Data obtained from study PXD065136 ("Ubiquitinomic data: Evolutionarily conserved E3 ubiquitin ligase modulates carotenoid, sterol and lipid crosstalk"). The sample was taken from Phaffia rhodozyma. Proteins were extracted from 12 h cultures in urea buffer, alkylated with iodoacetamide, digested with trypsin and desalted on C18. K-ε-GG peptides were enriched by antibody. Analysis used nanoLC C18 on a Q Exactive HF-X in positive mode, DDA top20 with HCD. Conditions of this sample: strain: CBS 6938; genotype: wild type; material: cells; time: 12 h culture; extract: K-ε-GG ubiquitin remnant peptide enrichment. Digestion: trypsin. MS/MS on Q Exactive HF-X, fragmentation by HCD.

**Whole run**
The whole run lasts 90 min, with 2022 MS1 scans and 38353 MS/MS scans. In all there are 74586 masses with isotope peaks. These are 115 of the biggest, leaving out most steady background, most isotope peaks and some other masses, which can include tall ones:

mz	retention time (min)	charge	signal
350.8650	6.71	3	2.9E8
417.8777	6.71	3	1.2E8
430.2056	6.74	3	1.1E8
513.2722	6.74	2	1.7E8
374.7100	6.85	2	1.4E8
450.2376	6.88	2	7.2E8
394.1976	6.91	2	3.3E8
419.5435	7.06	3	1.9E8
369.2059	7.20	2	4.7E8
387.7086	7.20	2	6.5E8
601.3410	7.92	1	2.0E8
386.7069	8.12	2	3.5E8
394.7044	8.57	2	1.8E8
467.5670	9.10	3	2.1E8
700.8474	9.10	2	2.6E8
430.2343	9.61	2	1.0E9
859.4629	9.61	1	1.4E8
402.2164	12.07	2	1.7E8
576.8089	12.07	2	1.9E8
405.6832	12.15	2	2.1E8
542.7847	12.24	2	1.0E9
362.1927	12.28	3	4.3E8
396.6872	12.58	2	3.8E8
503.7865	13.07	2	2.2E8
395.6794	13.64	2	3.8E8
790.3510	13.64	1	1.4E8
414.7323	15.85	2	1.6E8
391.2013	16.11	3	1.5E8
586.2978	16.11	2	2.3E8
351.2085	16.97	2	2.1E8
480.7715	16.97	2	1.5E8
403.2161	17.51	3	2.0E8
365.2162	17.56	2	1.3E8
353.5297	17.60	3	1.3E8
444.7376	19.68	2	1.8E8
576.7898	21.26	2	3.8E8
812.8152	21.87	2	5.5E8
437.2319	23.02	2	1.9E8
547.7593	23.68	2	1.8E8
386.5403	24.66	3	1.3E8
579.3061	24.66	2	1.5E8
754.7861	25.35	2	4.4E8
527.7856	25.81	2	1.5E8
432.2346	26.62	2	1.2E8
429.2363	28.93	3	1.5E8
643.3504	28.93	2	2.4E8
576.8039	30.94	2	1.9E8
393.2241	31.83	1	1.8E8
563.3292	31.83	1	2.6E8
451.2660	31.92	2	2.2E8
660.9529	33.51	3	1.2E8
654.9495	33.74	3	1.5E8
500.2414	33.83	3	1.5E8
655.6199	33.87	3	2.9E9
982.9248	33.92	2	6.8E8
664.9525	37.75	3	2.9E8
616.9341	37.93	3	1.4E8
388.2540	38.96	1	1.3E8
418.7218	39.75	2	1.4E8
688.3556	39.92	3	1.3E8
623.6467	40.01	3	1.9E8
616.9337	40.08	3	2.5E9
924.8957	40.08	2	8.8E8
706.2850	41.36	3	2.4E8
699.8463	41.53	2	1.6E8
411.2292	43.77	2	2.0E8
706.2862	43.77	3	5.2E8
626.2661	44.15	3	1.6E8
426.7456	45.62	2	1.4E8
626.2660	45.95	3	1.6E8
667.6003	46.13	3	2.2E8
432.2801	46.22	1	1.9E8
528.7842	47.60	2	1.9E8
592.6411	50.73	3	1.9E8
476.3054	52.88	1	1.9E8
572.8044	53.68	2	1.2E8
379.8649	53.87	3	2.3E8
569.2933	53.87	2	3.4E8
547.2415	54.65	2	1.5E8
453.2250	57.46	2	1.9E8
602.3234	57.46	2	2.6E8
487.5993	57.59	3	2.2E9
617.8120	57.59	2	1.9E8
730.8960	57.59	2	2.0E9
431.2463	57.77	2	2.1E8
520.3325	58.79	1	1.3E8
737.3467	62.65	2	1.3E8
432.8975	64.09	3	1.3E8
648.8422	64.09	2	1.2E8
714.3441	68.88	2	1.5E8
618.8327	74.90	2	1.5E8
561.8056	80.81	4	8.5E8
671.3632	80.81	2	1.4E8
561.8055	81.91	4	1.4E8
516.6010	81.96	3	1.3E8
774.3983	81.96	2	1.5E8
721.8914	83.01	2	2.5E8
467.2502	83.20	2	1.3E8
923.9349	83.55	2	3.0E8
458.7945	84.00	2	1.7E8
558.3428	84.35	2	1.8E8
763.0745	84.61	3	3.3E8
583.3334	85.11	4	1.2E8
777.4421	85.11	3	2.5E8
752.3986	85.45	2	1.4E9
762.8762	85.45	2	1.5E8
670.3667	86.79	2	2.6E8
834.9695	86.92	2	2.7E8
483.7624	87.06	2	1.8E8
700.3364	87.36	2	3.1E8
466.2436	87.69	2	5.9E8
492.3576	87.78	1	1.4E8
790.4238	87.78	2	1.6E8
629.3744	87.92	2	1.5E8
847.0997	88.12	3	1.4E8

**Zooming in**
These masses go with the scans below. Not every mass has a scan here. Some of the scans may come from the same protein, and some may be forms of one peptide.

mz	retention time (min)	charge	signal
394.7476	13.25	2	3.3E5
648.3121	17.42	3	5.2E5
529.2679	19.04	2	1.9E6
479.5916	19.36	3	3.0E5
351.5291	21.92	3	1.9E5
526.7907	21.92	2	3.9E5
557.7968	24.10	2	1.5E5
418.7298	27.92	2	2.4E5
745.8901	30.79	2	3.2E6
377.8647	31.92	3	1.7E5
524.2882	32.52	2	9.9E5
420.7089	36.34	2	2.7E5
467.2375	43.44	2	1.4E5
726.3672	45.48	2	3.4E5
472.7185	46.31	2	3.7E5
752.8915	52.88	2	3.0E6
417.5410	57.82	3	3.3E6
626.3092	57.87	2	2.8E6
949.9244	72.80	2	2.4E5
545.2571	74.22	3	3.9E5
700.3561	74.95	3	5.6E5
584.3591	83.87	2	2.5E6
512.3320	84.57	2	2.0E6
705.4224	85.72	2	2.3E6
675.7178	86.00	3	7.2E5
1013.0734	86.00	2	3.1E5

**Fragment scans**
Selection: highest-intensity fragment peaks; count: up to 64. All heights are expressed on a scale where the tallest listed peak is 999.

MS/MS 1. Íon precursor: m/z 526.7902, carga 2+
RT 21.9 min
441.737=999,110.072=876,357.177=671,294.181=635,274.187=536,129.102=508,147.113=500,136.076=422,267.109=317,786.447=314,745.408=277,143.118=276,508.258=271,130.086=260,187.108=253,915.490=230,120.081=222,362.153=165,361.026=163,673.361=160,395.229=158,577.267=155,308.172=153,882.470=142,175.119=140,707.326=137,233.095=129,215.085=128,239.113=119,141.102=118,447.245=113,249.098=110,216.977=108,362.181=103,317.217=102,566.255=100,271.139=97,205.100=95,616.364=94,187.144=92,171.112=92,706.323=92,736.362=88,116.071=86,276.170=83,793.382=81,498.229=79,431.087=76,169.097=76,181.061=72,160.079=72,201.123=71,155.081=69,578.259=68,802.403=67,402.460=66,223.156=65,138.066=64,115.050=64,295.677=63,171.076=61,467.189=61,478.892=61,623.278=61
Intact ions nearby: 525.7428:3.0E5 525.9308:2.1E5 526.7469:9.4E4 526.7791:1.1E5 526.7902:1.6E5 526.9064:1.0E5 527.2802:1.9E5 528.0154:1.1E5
Proposed peptide: AVHEEAVGLK (0.99)
Source protein: Eukaryotic translation initiation factor 3 subunit A (TIF32, A0A0F7SLV8, Phaffia rhodozyma)
Matched peaks:
147.113: y1+
317.217: y3+
616.364: y6+
745.408: y7+
882.470: y8+
441.737: y8++
171.112: b2+
308.172: b3+
566.255: b5+
736.362: b7+
793.382: b8+
129.102: y1-H2O+
130.086: y1-NH3+
143.118: a2+
357.177: EAVG internal
467.189: HEEA internal
110.072: immonium H

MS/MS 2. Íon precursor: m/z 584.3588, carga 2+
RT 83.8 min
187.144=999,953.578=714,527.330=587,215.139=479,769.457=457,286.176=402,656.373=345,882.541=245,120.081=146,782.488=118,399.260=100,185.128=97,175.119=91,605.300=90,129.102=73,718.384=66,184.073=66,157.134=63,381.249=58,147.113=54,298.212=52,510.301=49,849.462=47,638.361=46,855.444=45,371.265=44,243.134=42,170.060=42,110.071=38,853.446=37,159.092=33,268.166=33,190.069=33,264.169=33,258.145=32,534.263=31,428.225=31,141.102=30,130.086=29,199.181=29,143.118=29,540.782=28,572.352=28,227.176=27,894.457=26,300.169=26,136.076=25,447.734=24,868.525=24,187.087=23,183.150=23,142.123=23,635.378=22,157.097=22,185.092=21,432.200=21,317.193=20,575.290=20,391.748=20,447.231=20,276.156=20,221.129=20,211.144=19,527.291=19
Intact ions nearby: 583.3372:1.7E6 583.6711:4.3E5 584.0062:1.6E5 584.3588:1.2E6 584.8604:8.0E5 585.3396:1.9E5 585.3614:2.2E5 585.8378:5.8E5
Proposed peptide: TIALLEPIAAR (0.99)
Source protein: Histone deacetylase complex, SIN3 component (A0A0F7SGC4, Phaffia rhodozyma)
Matched peaks:
175.119: y1+
317.193: y3+
527.330: y5+
264.169: y5++
656.373: y6+
769.457: y7+
882.541: y8+
953.578: y9+
215.139: b2+
286.176: b3+
399.260: b4+
300.169: y3-NH3+
510.301: y5-NH3+
638.361: y6-H2O+
268.166: b3-H2O+
381.249: b4-H2O+
187.144: a2+
371.265: a4+
157.134: IA-CO internal
183.150: PI-CO internal
185.128: IA internal
199.181: LL-CO internal
211.144: PI internal
227.176: LL internal
243.134: LE internal
298.212: IAL internal

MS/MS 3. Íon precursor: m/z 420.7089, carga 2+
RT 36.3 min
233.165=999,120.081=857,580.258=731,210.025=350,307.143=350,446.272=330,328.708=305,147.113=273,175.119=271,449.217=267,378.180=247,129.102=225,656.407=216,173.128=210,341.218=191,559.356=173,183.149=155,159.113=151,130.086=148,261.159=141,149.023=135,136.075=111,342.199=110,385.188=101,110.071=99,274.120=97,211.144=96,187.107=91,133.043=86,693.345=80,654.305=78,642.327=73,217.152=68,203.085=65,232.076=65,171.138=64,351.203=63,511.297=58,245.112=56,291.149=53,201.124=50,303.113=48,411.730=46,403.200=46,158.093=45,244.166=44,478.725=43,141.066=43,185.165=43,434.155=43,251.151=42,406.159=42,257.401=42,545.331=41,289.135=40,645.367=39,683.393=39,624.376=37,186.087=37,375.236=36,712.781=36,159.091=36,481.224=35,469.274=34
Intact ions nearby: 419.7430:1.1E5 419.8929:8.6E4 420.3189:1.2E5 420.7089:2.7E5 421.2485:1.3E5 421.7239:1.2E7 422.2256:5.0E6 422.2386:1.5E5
Proposed peptide: FIMAAC[+57.0215]K (0.99)
Source protein: Eukaryotic translation initiation factor 3 subunit A (TIF32, A0A0F7SLV8, Phaffia rhodozyma)
Matched peaks:
147.113: y1+
307.143: y2+
378.180: y3+
449.217: y4+
580.258: y5+
693.345: y6+
261.159: b2+
129.102: y1-H2O+
130.086: y1-NH3+
289.135: y2-H2O+
233.165: a2+
203.085: MA internal
232.076: AC[+57.0215] internal
274.120: MAA internal
303.113: AAC[+57.0215] internal
434.155: MAAC[+57.0215] internal
120.081: immonium F
133.043: immonium C(cam)

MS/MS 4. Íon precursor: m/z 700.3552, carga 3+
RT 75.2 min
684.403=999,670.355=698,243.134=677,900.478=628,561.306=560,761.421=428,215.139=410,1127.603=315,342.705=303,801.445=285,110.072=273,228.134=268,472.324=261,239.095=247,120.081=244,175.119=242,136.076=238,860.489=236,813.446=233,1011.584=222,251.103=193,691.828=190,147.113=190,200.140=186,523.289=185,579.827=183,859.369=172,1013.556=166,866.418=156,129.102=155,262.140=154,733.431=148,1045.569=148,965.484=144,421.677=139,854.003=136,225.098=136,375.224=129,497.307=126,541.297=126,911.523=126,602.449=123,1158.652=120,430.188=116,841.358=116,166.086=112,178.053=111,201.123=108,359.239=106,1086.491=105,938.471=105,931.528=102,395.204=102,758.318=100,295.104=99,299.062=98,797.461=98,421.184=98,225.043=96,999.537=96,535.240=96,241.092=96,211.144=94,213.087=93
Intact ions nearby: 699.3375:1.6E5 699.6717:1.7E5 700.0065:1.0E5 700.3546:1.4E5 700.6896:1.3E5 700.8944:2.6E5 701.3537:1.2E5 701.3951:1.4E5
Proposed peptide: YSHQQNTINLSEPDILAR (0.99)
Source protein: Eukaryotic translation initiation factor 3 subunit A (TIF32, A0A0F7SLV8, Phaffia rhodozyma)
Matched peaks:
175.119: y1+
359.239: y3+
472.324: y4+
684.403: y6+
342.705: y6++
813.446: y7+
900.478: y8+
1013.556: y9+
1127.603: y10+
251.103: b2+
758.318: b6+
859.369: b7+
430.188: b7++
1086.491: b9+
841.358: b7-H2O+
421.184: b7-H2O++
421.677: b7-NH3++
535.240: b9-NH3++
110.072: immonium H
136.076: immonium Y
Likely also present: EIINAVSIPVM[+15.9949]AK/2 at m/z 700.89, with y1+ 147.113, b2+ 243.134, b5+ 541.297, y5+ 561.306, y7+ 761.421, y8+ 860.489, y9+ 931.528, y10+ 1045.569, y11+ 1158.652

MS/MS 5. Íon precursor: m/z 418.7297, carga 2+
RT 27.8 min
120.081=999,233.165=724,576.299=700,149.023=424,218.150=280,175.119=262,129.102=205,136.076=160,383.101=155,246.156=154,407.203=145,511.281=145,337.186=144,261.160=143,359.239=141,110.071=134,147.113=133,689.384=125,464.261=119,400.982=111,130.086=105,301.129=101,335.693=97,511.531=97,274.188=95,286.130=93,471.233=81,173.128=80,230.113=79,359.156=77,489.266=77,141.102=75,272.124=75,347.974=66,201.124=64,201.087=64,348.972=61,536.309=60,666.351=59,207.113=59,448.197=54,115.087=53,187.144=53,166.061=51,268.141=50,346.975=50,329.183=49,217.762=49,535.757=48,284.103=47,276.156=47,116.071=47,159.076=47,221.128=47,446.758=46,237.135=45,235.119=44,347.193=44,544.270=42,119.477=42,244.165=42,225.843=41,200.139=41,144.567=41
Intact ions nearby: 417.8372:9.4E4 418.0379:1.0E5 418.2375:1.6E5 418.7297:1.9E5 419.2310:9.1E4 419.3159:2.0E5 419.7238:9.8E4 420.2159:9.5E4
Proposed peptide: FLSAAEAK (0.90)
Source protein: Eukaryotic translation initiation factor 3 subunit A (TIF32, A0A0F7SLV8, Phaffia rhodozyma)
Matched peaks:
147.113: y1+
218.150: y2+
347.193: y3+
489.266: y5+
576.299: y6+
689.384: y7+
261.160: b2+
129.102: y1-H2O+
130.086: y1-NH3+
200.139: y2-H2O+
201.124: y2-NH3+
329.183: y3-H2O+
233.165: a2+
159.076: SA internal
201.087: AE internal
230.113: SAA internal
272.124: AAE internal
359.156: SAAE internal
120.081: immonium F

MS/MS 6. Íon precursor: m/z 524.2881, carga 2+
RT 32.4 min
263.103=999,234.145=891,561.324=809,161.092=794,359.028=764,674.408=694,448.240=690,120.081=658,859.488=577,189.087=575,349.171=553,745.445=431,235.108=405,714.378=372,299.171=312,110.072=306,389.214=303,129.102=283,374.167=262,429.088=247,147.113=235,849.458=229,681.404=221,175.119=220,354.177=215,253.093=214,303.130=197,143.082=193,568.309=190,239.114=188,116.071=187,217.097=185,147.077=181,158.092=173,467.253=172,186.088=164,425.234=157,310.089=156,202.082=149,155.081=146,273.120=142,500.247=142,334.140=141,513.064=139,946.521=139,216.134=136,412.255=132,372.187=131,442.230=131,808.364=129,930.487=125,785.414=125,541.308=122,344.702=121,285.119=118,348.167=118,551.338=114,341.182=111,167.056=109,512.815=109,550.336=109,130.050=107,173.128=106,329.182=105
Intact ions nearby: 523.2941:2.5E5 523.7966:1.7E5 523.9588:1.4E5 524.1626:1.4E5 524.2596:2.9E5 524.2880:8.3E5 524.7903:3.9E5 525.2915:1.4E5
Proposed peptide: TSNALIVDSK (0.99)
Source protein: Eukaryotic translation initiation factor 3 subunit A (TIF32, A0A0F7SLV8, Phaffia rhodozyma)
Matched peaks:
147.113: y1+
234.145: y2+
349.171: y3+
448.240: y4+
561.324: y5+
674.408: y6+
745.445: y7+
859.488: y8+
946.521: y9+
189.087: b2+
303.130: b3+
374.167: b4+
129.102: y1-H2O+
216.134: y2-H2O+
285.119: b3-H2O+
161.092: a2+
158.092: NA-CO internal
186.088: NA internal
202.082: SN internal
273.120: SNA internal
299.171: NAL internal
412.255: NALI internal

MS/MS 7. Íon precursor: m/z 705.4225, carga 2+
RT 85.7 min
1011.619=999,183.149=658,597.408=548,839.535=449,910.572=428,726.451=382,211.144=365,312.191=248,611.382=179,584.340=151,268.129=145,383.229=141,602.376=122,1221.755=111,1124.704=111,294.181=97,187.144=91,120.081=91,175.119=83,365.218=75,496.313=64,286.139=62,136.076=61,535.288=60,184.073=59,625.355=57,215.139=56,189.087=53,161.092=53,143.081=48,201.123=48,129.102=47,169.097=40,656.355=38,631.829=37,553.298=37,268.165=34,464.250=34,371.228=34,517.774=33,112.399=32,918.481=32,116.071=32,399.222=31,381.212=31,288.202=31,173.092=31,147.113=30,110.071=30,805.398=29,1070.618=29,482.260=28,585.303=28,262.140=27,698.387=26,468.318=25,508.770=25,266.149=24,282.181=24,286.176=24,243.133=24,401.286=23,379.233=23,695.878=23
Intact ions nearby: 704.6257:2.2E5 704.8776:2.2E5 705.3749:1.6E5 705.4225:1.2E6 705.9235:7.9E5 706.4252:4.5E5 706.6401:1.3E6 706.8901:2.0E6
Proposed peptide: STPITALEPVIIR (0.99)
Source protein: Eukaryotic translation initiation factor 3 subunit A (TIF32, A0A0F7SLV8, Phaffia rhodozyma)
Matched peaks:
175.119: y1+
288.202: y2+
401.286: y3+
597.408: y5+
726.451: y6+
839.535: y7+
910.572: y8+
1011.619: y9+
1124.704: y10+
1221.755: y11+
611.382: y11++
189.087: b2+
286.139: b3+
399.222: b4+
602.376: y11-H2O++
268.129: b3-H2O+
381.212: b4-H2O+
482.260: b5-H2O+
553.298: b6-H2O+
161.092: a2+
371.228: a4+
173.092: TA internal
183.149: PI-CO internal
187.144: IT-CO internal
211.144: PI internal
215.139: IT internal
243.133: LE internal
268.165: ITA-H2O internal
286.176: ITA internal
294.181: TPI-H2O internal
312.191: TPI internal
383.229: PITA internal
496.313: PITAL internal
625.355: PITALE internal

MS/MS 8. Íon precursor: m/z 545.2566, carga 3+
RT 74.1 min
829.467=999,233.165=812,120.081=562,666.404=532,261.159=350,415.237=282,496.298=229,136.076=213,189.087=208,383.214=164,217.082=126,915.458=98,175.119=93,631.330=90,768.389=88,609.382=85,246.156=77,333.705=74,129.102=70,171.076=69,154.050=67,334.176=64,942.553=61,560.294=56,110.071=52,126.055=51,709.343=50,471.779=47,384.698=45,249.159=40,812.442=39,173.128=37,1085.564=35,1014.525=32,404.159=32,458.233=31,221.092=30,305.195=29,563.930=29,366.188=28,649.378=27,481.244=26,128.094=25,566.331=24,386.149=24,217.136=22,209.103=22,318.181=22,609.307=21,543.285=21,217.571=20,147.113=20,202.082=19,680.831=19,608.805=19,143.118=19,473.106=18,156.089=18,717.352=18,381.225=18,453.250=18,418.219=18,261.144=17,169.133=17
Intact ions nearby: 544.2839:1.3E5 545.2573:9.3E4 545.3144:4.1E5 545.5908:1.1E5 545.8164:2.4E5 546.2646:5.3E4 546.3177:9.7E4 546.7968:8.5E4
Proposed peptide: SEGGSMAVFHAAAWGR (0.99)
Source protein: Eukaryotic translation initiation factor 3 subunit A (TIF32, A0A0F7SLV8, Phaffia rhodozyma)
Matched peaks:
175.119: y1+
418.219: y3+
560.294: y5+
631.330: y6+
768.389: y7+
384.698: y7++
915.458: y8+
458.233: y8++
1014.525: y9+
1085.564: y10+
543.285: y10++
608.805: y11++
680.831: y13++
709.343: y14++
217.082: b2+
189.087: a2+
202.082: GGS internal
318.181: AVF internal
110.071: immonium H
120.081: immonium F
609.307: y11++ M+1
Likely also present: FLYGLIHAR/2 at m/z 545.31, with y2+ 246.156, b2+ 261.159, y3+ 383.214, b4+ 481.244, y4+ 496.298, y5+ 609.382, y6+ 666.404, y7+ 829.467, y8+ 942.553

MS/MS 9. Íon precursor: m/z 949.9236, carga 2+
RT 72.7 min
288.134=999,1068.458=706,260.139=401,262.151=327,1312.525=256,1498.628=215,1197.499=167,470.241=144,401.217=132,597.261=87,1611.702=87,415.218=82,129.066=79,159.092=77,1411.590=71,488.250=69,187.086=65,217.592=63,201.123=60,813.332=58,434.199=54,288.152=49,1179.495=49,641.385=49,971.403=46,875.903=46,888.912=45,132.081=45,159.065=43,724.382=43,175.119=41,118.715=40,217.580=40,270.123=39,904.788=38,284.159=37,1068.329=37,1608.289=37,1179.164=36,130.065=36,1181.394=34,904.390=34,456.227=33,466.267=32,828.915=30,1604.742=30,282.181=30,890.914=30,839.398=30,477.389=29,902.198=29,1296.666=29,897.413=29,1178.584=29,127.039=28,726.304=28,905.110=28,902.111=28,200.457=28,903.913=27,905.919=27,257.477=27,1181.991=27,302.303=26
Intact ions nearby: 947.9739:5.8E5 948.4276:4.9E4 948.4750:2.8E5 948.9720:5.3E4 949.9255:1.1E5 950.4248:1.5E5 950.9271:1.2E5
Proposed peptide: TWISVDEPGTSEYGDSR (0.99)
Source protein: Histone deacetylase complex, SIN3 component (A0A0F7SGC4, Phaffia rhodozyma)
Matched peaks:
175.119: y1+
262.151: y2+
434.199: y4+
597.261: y5+
726.304: y6+
813.332: y7+
971.403: y9+
1068.458: y10+
1197.499: y11+
1312.525: y12+
1411.590: y13+
1498.628: y14+
1611.702: y15+
288.134: b2+
401.217: b3+
488.250: b4+
1179.495: y11-H2O+
270.123: b2-H2O+
470.241: b4-H2O+
260.139: a2+
201.123: IS internal
415.218: ISVD internal
159.092: immonium W

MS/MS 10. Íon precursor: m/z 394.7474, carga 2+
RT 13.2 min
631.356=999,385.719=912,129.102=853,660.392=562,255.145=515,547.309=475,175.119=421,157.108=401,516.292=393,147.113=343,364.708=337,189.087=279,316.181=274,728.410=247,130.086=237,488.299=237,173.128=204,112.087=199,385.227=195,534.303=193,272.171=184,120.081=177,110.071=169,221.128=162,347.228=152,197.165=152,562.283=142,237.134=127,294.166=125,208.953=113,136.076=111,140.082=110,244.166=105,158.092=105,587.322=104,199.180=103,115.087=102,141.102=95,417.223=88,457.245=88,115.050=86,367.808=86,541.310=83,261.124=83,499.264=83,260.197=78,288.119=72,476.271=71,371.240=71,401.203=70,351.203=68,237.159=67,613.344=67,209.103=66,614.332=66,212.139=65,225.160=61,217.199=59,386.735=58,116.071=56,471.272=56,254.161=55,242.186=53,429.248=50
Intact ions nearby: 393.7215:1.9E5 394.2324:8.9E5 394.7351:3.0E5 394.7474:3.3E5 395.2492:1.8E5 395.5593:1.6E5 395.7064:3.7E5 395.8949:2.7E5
Proposed peptide: KLAESLK (0.95)
Source protein: Eukaryotic translation initiation factor 3 subunit A (TIF32, A0A0F7SLV8, Phaffia rhodozyma)
Matched peaks:
147.113: y1+
260.197: y2+
347.228: y3+
476.271: y4+
547.309: y5+
660.392: y6+
242.186: b2+
129.102: y1-H2O+
130.086: y1-NH3+
225.160: b2-NH3+

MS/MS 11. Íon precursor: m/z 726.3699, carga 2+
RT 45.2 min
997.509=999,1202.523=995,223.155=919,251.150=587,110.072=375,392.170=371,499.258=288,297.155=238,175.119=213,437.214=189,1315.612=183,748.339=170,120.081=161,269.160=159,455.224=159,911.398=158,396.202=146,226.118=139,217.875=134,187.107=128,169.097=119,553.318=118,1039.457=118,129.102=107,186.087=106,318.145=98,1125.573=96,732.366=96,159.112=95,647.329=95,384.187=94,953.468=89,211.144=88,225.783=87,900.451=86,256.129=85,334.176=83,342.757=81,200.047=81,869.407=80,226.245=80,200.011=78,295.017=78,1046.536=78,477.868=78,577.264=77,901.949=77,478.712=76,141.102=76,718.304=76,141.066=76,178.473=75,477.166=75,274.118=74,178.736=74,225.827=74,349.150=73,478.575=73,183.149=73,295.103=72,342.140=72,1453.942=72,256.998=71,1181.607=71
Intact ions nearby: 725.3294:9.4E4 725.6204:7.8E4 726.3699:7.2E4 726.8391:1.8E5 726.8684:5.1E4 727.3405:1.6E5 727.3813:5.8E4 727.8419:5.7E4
Proposed peptide: ASPAGAPPAPSSGAWK (0.90)
Source protein: Eukaryotic translation initiation factor 3 subunit A (TIF32, A0A0F7SLV8, Phaffia rhodozyma)
Matched peaks:
732.366: y7+
900.451: y9+
997.509: y10+
499.258: y10++
1125.573: y12+
647.329: y14++
256.129: b3+
384.187: b5+
455.224: b6+
129.102: y1-H2O+
141.066: b2-H2O+
437.214: b6-H2O+
226.118: PAG internal
297.155: PAGA internal

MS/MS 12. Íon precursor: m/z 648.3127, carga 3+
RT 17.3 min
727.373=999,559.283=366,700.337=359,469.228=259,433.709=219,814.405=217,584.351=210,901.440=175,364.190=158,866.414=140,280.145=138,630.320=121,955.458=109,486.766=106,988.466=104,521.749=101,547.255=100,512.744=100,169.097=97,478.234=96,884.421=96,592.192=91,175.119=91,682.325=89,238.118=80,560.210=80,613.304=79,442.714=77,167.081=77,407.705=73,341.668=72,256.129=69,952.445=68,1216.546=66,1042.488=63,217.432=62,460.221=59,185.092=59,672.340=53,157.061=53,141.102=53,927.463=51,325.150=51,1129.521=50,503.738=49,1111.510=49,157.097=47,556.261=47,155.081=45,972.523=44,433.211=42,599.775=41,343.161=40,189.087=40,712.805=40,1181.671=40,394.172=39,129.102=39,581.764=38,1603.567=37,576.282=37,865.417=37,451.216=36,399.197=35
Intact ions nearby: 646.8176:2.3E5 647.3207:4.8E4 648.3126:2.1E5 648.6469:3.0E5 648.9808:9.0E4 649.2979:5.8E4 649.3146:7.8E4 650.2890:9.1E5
Proposed peptide: RPGAGSSSPSASSSPAPTGER (0.99)
Source protein: Eukaryotic translation initiation factor 3 subunit A (TIF32, A0A0F7SLV8, Phaffia rhodozyma)
Matched peaks:
175.119: y1+
559.283: y5+
280.145: y5++
630.320: y6+
727.373: y7+
364.190: y7++
814.405: y8+
407.705: y8++
901.440: y9+
988.466: y10+
613.304: b7+
700.337: b8+
399.197: b9++
884.421: b10+
442.714: b10++
955.458: b11+
478.234: b11++
1042.488: b12+
521.749: b12++
1129.521: b13+
1216.546: b14+
682.325: b8-H2O+
341.668: b8-H2O++
866.414: b10-H2O+
433.709: b10-H2O++
469.228: b11-H2O++
512.744: b12-H2O++
1111.510: b13-H2O+
556.261: b13-H2O++
599.775: b14-H2O++
672.340: a8+
927.463: a11+
141.102: PA-CO internal
155.081: PG internal
157.097: SP-CO internal
167.081: SP-H2O internal
169.097: PA internal
185.092: SP internal
238.118: PSA-H2O internal
256.129: PSA internal
343.161: SPSA internal

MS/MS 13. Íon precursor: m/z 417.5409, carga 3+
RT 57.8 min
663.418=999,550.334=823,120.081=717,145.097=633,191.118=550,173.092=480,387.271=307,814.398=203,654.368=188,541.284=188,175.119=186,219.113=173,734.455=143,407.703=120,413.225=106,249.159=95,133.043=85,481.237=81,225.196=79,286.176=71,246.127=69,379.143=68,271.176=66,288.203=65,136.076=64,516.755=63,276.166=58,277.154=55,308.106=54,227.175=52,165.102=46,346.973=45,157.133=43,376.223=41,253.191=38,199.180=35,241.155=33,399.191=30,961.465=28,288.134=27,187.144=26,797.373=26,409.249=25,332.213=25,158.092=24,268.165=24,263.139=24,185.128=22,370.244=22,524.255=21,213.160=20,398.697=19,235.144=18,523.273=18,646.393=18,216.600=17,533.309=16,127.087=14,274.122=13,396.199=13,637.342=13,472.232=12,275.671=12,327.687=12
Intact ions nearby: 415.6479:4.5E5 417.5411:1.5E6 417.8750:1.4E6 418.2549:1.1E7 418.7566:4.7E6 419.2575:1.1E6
Proposed peptide: AFAFC[+57.0215]IQHTR (0.99)
Source protein: Eukaryotic translation initiation factor 3 subunit A (TIF32, A0A0F7SLV8, Phaffia rhodozyma)
Matched peaks:
175.119: y1+
276.166: y2+
413.225: y3+
541.284: y4+
654.368: y5+
327.687: y5++
814.398: y6+
407.703: y6++
961.465: y7+
481.237: y7++
516.755: y8++
219.113: b2+
158.092: y1-NH3+
396.199: y3-NH3+
523.273: y4-H2O+
524.255: y4-NH3+
637.342: y5-NH3+
797.373: y6-NH3+
398.697: y6-H2O++
399.191: y6-NH3++
472.232: y7-H2O++
191.118: a2+
379.143: AFC[+57.0215] internal
120.081: immonium F
133.043: immonium C(cam)

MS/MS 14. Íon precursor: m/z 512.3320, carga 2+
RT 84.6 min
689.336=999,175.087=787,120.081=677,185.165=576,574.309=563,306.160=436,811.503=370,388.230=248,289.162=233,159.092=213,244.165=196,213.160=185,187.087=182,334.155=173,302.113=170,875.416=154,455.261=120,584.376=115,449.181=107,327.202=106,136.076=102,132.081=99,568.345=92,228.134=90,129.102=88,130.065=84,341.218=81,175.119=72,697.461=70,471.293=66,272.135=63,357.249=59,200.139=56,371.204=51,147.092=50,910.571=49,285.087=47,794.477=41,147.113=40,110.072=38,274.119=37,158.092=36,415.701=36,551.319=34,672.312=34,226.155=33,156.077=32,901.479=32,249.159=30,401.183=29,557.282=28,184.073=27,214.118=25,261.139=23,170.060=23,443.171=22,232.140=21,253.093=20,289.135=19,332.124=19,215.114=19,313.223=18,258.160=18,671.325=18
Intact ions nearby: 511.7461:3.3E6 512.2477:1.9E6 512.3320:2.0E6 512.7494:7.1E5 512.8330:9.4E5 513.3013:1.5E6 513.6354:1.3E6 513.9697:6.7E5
Proposed peptide: LVNLLNLPK (0.99)
Source protein: Eukaryotic translation initiation factor 3 subunit A (TIF32, A0A0F7SLV8, Phaffia rhodozyma)
Matched peaks:
147.113: y1+
244.165: y2+
357.249: y3+
471.293: y4+
584.376: y5+
697.461: y6+
811.503: y7+
910.571: y8+
213.160: b2+
327.202: b3+
129.102: y1-H2O+
226.155: y2-H2O+
794.477: y7-NH3+
185.165: a2+
341.218: NLL internal
455.261: NLLN internal
Likely also present: FWDWVGGR/2 at m/z 511.75, with y1+ 175.119, y2+ 232.140, y3+ 289.162, b2+ 334.155, y4+ 388.230, b3+ 449.181, y5+ 574.309, y6+ 689.336, y7+ 875.416

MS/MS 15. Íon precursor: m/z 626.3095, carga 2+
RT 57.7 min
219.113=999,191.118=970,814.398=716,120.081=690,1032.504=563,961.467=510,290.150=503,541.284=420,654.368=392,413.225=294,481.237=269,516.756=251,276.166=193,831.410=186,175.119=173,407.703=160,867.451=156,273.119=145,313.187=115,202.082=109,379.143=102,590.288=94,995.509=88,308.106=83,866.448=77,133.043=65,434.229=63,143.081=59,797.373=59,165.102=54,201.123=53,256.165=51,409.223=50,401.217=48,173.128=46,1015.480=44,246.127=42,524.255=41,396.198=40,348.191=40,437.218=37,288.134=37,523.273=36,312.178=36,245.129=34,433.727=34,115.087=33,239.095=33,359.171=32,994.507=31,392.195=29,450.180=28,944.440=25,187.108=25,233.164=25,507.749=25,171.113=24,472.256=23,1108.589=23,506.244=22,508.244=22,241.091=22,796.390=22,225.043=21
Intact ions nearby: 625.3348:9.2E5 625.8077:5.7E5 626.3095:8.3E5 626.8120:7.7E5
Proposed peptide: AFAFC[+57.0215]IQHTR at M+1 (0.99)
Source protein: Eukaryotic translation initiation factor 3 subunit A (TIF32, A0A0F7SLV8, Phaffia rhodozyma)
Matched peaks:
175.119: y1+
276.166: y2+
413.225: y3+
541.284: y4+
654.368: y5+
814.398: y6+
407.703: y6++
961.467: y7+
481.237: y7++
1032.504: y8+
516.756: y8++
590.288: y9++
219.113: b2+
290.150: b3+
437.218: b4+
396.198: y3-NH3+
523.273: y4-H2O+
524.255: y4-NH3+
796.390: y6-H2O+
797.373: y6-NH3+
944.440: y7-NH3+
1015.480: y8-NH3+
507.749: y8-H2O++
508.244: y8-NH3++
191.118: a2+
409.223: a4+
308.106: FC[+57.0215] internal
379.143: AFC[+57.0215] internal
120.081: immonium F
133.043: immonium C(cam)

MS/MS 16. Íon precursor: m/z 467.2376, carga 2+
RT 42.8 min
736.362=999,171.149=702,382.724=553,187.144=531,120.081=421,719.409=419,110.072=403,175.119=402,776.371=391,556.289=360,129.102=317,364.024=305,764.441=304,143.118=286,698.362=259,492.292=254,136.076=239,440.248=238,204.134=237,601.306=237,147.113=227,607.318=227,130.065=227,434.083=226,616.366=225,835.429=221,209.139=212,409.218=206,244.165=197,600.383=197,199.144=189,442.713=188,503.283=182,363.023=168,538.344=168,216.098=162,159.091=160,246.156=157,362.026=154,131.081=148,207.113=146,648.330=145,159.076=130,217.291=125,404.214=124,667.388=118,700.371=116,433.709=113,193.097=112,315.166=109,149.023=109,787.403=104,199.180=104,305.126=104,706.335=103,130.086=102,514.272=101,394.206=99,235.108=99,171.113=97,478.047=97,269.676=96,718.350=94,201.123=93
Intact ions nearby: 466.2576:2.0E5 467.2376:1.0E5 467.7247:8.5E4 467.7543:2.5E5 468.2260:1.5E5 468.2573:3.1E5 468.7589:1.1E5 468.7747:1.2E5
Proposed peptide: not identified

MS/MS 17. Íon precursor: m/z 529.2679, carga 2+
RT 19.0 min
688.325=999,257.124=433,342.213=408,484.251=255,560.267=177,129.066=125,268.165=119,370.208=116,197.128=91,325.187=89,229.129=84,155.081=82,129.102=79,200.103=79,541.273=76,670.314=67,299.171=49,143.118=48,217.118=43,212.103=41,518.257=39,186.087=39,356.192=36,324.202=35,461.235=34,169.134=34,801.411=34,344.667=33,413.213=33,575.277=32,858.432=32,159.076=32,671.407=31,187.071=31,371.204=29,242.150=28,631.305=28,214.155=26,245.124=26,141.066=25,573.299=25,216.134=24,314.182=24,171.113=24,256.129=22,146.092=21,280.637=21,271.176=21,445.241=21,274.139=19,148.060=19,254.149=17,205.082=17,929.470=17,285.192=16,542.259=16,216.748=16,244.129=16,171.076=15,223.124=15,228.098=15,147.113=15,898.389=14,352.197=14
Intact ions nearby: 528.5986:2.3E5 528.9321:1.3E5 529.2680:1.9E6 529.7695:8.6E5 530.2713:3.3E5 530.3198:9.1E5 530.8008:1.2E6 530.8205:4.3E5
Proposed peptide: unassigned

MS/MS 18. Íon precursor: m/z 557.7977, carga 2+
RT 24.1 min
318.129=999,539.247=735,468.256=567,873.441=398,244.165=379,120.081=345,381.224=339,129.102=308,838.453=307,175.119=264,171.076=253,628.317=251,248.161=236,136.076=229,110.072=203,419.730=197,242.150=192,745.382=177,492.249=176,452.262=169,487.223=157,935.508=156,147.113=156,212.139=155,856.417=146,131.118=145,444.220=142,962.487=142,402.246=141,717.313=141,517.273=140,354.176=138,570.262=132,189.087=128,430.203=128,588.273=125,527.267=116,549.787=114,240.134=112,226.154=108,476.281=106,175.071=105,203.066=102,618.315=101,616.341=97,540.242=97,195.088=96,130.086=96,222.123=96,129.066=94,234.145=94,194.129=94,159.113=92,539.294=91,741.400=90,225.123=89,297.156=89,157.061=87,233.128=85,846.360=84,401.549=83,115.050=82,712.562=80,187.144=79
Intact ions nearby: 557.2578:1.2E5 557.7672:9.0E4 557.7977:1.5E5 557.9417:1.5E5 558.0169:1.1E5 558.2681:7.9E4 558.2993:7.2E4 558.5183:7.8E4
Proposed peptide: IQQEVDQVR (0.98)
Source protein: Eukaryotic translation initiation factor 3 subunit A (TIF32, A0A0F7SLV8, Phaffia rhodozyma)
Matched peaks:
175.119: y1+
402.246: y3+
517.273: y4+
616.341: y5+
745.382: y6+
873.441: y7+
242.150: b2+
856.417: y7-NH3+
492.249: y8-H2O++
225.123: b2-NH3+

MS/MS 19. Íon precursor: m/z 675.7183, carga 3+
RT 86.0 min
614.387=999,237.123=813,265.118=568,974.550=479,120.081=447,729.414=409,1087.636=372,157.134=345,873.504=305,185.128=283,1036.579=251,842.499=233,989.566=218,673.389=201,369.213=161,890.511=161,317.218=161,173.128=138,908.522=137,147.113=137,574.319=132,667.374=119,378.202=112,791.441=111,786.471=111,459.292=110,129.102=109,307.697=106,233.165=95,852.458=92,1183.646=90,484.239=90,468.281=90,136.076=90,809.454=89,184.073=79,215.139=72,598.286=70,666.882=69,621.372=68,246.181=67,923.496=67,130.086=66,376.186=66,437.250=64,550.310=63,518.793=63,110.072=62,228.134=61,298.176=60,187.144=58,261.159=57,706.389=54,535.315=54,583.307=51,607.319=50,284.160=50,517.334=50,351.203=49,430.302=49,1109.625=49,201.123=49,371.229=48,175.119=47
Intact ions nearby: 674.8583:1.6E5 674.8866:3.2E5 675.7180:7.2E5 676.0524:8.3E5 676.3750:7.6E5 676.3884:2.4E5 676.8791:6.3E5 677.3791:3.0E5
Proposed peptide: LASVLHSTVQFLDPSIAVK (0.99)
Source protein: Eukaryotic translation initiation factor 3 subunit A (TIF32, A0A0F7SLV8, Phaffia rhodozyma)
Matched peaks:
147.113: y1+
246.181: y2+
317.218: y3+
430.302: y4+
517.334: y5+
614.387: y6+
307.697: y6++
729.414: y7+
842.499: y8+
989.566: y9+
185.128: b2+
371.229: b4+
621.372: b6+
809.454: b8+
908.522: b9+
1036.579: b10+
518.793: b10++
1183.646: b11+
706.389: b13++
129.102: y1-H2O+
130.086: y1-NH3+
550.310: y10-H2O++
791.441: b8-H2O+
890.511: b9-H2O+
157.134: a2+
173.128: TV-CO internal
201.123: TV internal
228.134: VQ internal
233.165: FL-CO internal
261.159: FL internal
298.176: PSI internal
369.213: PSIA internal
376.186: FLD internal
437.250: SVLH internal
468.281: PSIAV internal
110.072: immonium H
120.081: immonium F
Likely also present: TYLTSLVDAQLK/2 at m/z 676.38, with b2+ 265.118, b3+ 378.202, y4+ 459.292, y5+ 574.319, y6+ 673.389, y7+ 786.471, y8+ 873.504, y9+ 974.550, y10+ 1087.636

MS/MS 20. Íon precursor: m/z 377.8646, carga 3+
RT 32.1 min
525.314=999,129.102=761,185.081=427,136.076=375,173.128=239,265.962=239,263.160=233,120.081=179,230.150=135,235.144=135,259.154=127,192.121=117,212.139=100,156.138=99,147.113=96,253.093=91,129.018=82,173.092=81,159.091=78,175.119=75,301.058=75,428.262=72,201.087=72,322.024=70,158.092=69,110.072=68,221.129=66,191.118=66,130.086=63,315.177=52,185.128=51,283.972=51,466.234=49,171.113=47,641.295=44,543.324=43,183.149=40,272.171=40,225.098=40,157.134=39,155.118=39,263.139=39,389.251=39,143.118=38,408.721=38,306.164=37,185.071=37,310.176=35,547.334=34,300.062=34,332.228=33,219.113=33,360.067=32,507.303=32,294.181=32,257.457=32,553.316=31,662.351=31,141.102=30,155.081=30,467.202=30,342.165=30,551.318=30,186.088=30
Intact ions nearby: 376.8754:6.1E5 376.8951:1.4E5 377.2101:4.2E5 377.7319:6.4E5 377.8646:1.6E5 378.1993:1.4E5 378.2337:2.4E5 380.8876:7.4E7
Proposed peptide: SLDHQGVTFK (0.90)
Source protein: Histone deacetylase complex, SIN3 component (A0A0F7SGC4, Phaffia rhodozyma)
Matched peaks:
147.113: y1+
294.181: y2+
551.318: y5+
408.721: y7++
466.234: y8++
129.102: y1-H2O+
130.086: y1-NH3+
662.351: y6-NH3+
173.128: a2+
110.072: immonium H
120.081: immonium F

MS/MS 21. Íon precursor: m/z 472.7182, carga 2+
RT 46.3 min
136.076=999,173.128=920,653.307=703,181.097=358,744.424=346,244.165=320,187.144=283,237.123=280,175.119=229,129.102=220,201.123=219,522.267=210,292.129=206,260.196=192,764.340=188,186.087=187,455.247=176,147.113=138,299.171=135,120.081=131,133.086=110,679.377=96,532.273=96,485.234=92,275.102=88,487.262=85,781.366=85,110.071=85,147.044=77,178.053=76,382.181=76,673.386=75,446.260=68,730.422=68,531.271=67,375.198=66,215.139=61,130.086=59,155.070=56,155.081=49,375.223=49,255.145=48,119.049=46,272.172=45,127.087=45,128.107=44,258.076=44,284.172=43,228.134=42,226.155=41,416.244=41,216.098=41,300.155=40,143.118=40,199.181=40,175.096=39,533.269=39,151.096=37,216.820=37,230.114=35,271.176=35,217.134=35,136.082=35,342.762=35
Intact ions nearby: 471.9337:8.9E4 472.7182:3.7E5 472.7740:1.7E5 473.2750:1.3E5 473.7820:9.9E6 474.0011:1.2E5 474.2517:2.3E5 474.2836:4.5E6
Proposed peptide: YQMFAER (0.99)
Source protein: Eukaryotic translation initiation factor 3 subunit A (TIF32, A0A0F7SLV8, Phaffia rhodozyma)
Matched peaks:
175.119: y1+
375.198: y3+
522.267: y4+
653.307: y5+
781.366: y6+
292.129: b2+
764.340: y6-NH3+
382.181: y6-H2O++
275.102: b2-NH3+
120.081: immonium F
136.076: immonium Y
Likely also present: TVANIADIK/2 at m/z 472.77, with y1+ 147.113, b2+ 201.123, y2+ 260.196, y3+ 375.223, y4+ 446.260, y6+ 673.386, y7+ 744.424

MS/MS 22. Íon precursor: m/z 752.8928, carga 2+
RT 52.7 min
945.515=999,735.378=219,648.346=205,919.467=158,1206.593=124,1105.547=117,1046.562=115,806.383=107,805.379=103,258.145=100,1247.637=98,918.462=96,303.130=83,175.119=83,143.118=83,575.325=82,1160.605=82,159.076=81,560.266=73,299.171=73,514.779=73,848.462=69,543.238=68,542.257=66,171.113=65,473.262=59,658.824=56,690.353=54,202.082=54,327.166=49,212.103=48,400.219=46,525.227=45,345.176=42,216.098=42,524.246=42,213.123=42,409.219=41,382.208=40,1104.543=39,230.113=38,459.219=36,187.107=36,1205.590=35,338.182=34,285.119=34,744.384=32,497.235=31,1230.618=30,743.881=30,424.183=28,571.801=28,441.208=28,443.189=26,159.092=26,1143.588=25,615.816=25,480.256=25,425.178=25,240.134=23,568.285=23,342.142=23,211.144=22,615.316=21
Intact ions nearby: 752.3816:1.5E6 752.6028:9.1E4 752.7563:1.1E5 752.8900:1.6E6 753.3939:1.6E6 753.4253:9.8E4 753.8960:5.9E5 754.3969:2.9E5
Proposed peptide: TGVSNTPISPAAAYR (0.99)
Source protein: Eisosome component PIL1/LSP1 (A0A0F7SFT6, Phaffia rhodozyma)
Matched peaks:
175.119: y1+
338.182: y2+
409.219: y3+
480.256: y4+
648.346: y6+
735.378: y7+
848.462: y8+
945.515: y9+
473.262: y9++
1046.562: y10+
1160.605: y11+
1247.637: y12+
159.076: b2+
258.145: b3+
345.176: b4+
459.219: b5+
560.266: b6+
514.779: y10-H2O++
1143.588: y11-NH3+
571.801: y11-H2O++
1230.618: y12-NH3+
615.316: y12-H2O++
240.134: b3-H2O+
327.166: b4-H2O+
441.208: b5-H2O+
542.257: b6-H2O+
543.238: b6-NH3+
743.881: precursor-H2O++
744.384: precursor-NH3++
187.107: VS internal
202.082: SN internal
211.144: PI internal
216.098: NT internal
285.119: SNT-H2O internal
303.130: SNT internal
615.816: y12-H2O++ M+1

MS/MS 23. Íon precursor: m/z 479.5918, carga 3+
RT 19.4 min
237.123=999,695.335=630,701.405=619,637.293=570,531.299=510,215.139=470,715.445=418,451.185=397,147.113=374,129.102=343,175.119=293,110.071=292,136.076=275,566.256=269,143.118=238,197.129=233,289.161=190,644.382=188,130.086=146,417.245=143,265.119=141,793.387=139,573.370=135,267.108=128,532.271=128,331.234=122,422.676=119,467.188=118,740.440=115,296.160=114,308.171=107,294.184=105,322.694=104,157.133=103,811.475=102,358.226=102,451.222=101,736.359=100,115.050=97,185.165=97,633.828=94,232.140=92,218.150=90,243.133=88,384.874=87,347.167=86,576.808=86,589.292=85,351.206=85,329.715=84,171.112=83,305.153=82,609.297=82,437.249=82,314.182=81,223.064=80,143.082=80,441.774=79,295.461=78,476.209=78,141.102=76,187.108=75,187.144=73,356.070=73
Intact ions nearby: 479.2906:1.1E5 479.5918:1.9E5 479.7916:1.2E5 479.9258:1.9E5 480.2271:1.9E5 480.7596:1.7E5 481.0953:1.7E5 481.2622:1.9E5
Relative to scan 1, this peptide measures about 384.19 Da heavier. The peaks in common include scan 1's b2+, b3+, b5+, b7+ and b8+. Moved by the same mass, divided by the ion's charge: that scan's y1+ to 531.299 (y3+ here), y3+ to 701.405 (y5+ here), y8++ to 633.828 (y10++ here).
Proposed peptide: AVHEEAVGLK[+114.0429]NR (0.99)
Source protein: Eukaryotic translation initiation factor 3 subunit A (TIF32, A0A0F7SLV8, Phaffia rhodozyma)
Matched peaks:
175.119: y1+
289.161: y2+
531.299: y3+
644.382: y4+
322.694: y4++
701.405: y5+
351.206: y5++
633.828: y10++
171.112: b2+
308.171: b3+
566.256: b5+
637.293: b6+
736.359: b7+
793.387: b8+
314.182: y4-NH3++
143.118: a2+
609.297: a6+
467.188: HEEA internal
110.071: immonium H

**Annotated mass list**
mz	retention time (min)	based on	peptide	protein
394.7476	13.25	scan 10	KLAESLK	TIF32
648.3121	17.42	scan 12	RPGAGSSSPSASSSPAPTGER	TIF32
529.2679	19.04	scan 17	unknown	-
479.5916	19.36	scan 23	AVHEEAVGLK[+114.0429]NR	TIF32
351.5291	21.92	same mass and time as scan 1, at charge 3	AVHEEAVGLK	TIF32
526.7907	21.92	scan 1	AVHEEAVGLK	TIF32
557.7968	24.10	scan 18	IQQEVDQVR	TIF32
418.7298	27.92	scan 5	FLSAAEAK	TIF32
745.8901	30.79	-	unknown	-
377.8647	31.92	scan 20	SLDHQGVTFK	Histone deacetylase complex, SIN3 component (A0A0F7SGC4)
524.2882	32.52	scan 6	TSNALIVDSK	TIF32
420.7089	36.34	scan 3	FIMAAC[+57.0215]K	TIF32
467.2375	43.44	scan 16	unknown	-
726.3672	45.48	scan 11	ASPAGAPPAPSSGAWK	TIF32
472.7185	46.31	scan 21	YQMFAER	TIF32
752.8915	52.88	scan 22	TGVSNTPISPAAAYR	Eisosome component PIL1/LSP1 (A0A0F7SFT6)
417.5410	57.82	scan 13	AFAFC[+57.0215]IQHTR	TIF32
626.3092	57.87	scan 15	AFAFC[+57.0215]IQHTR at M+1	TIF32
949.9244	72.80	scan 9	TWISVDEPGTSEYGDSR	Histone deacetylase complex, SIN3 component (A0A0F7SGC4)
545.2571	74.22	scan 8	SEGGSMAVFHAAAWGR	TIF32
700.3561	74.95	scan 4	YSHQQNTINLSEPDILAR	TIF32
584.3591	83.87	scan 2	TIALLEPIAAR	Histone deacetylase complex, SIN3 component (A0A0F7SGC4)
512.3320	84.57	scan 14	LVNLLNLPK	TIF32
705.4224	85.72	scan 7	STPITALEPVIIR	TIF32
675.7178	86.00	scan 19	LASVLHSTVQFLDPSIAVK	TIF32
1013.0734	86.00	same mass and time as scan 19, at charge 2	LASVLHSTVQFLDPSIAVK	TIF32

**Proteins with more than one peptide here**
- Scans 1, 3, 4, 5, 6, 7, 8, 10, 11, 12, 13, 14, 15, 18, 19, 21 and 23: 16 peptides of Eukaryotic translation initiation factor 3 subunit A (TIF32, A0A0F7SLV8, Phaffia rhodozyma). These scans cover residues 43-55, 95-102, 190-199, 220-237, 296-318, 364-372, 477-483, 520-529, 548-566, 645-653, 659-665, 754-765 and 908-944 of its 1020 residues.
- Scans 2, 9 and 20: 3 peptides of Histone deacetylase complex, SIN3 component (A0A0F7SGC4, Phaffia rhodozyma). These scans cover residues 775-785, 875-884 and 1208-1224 of its 1602 residues.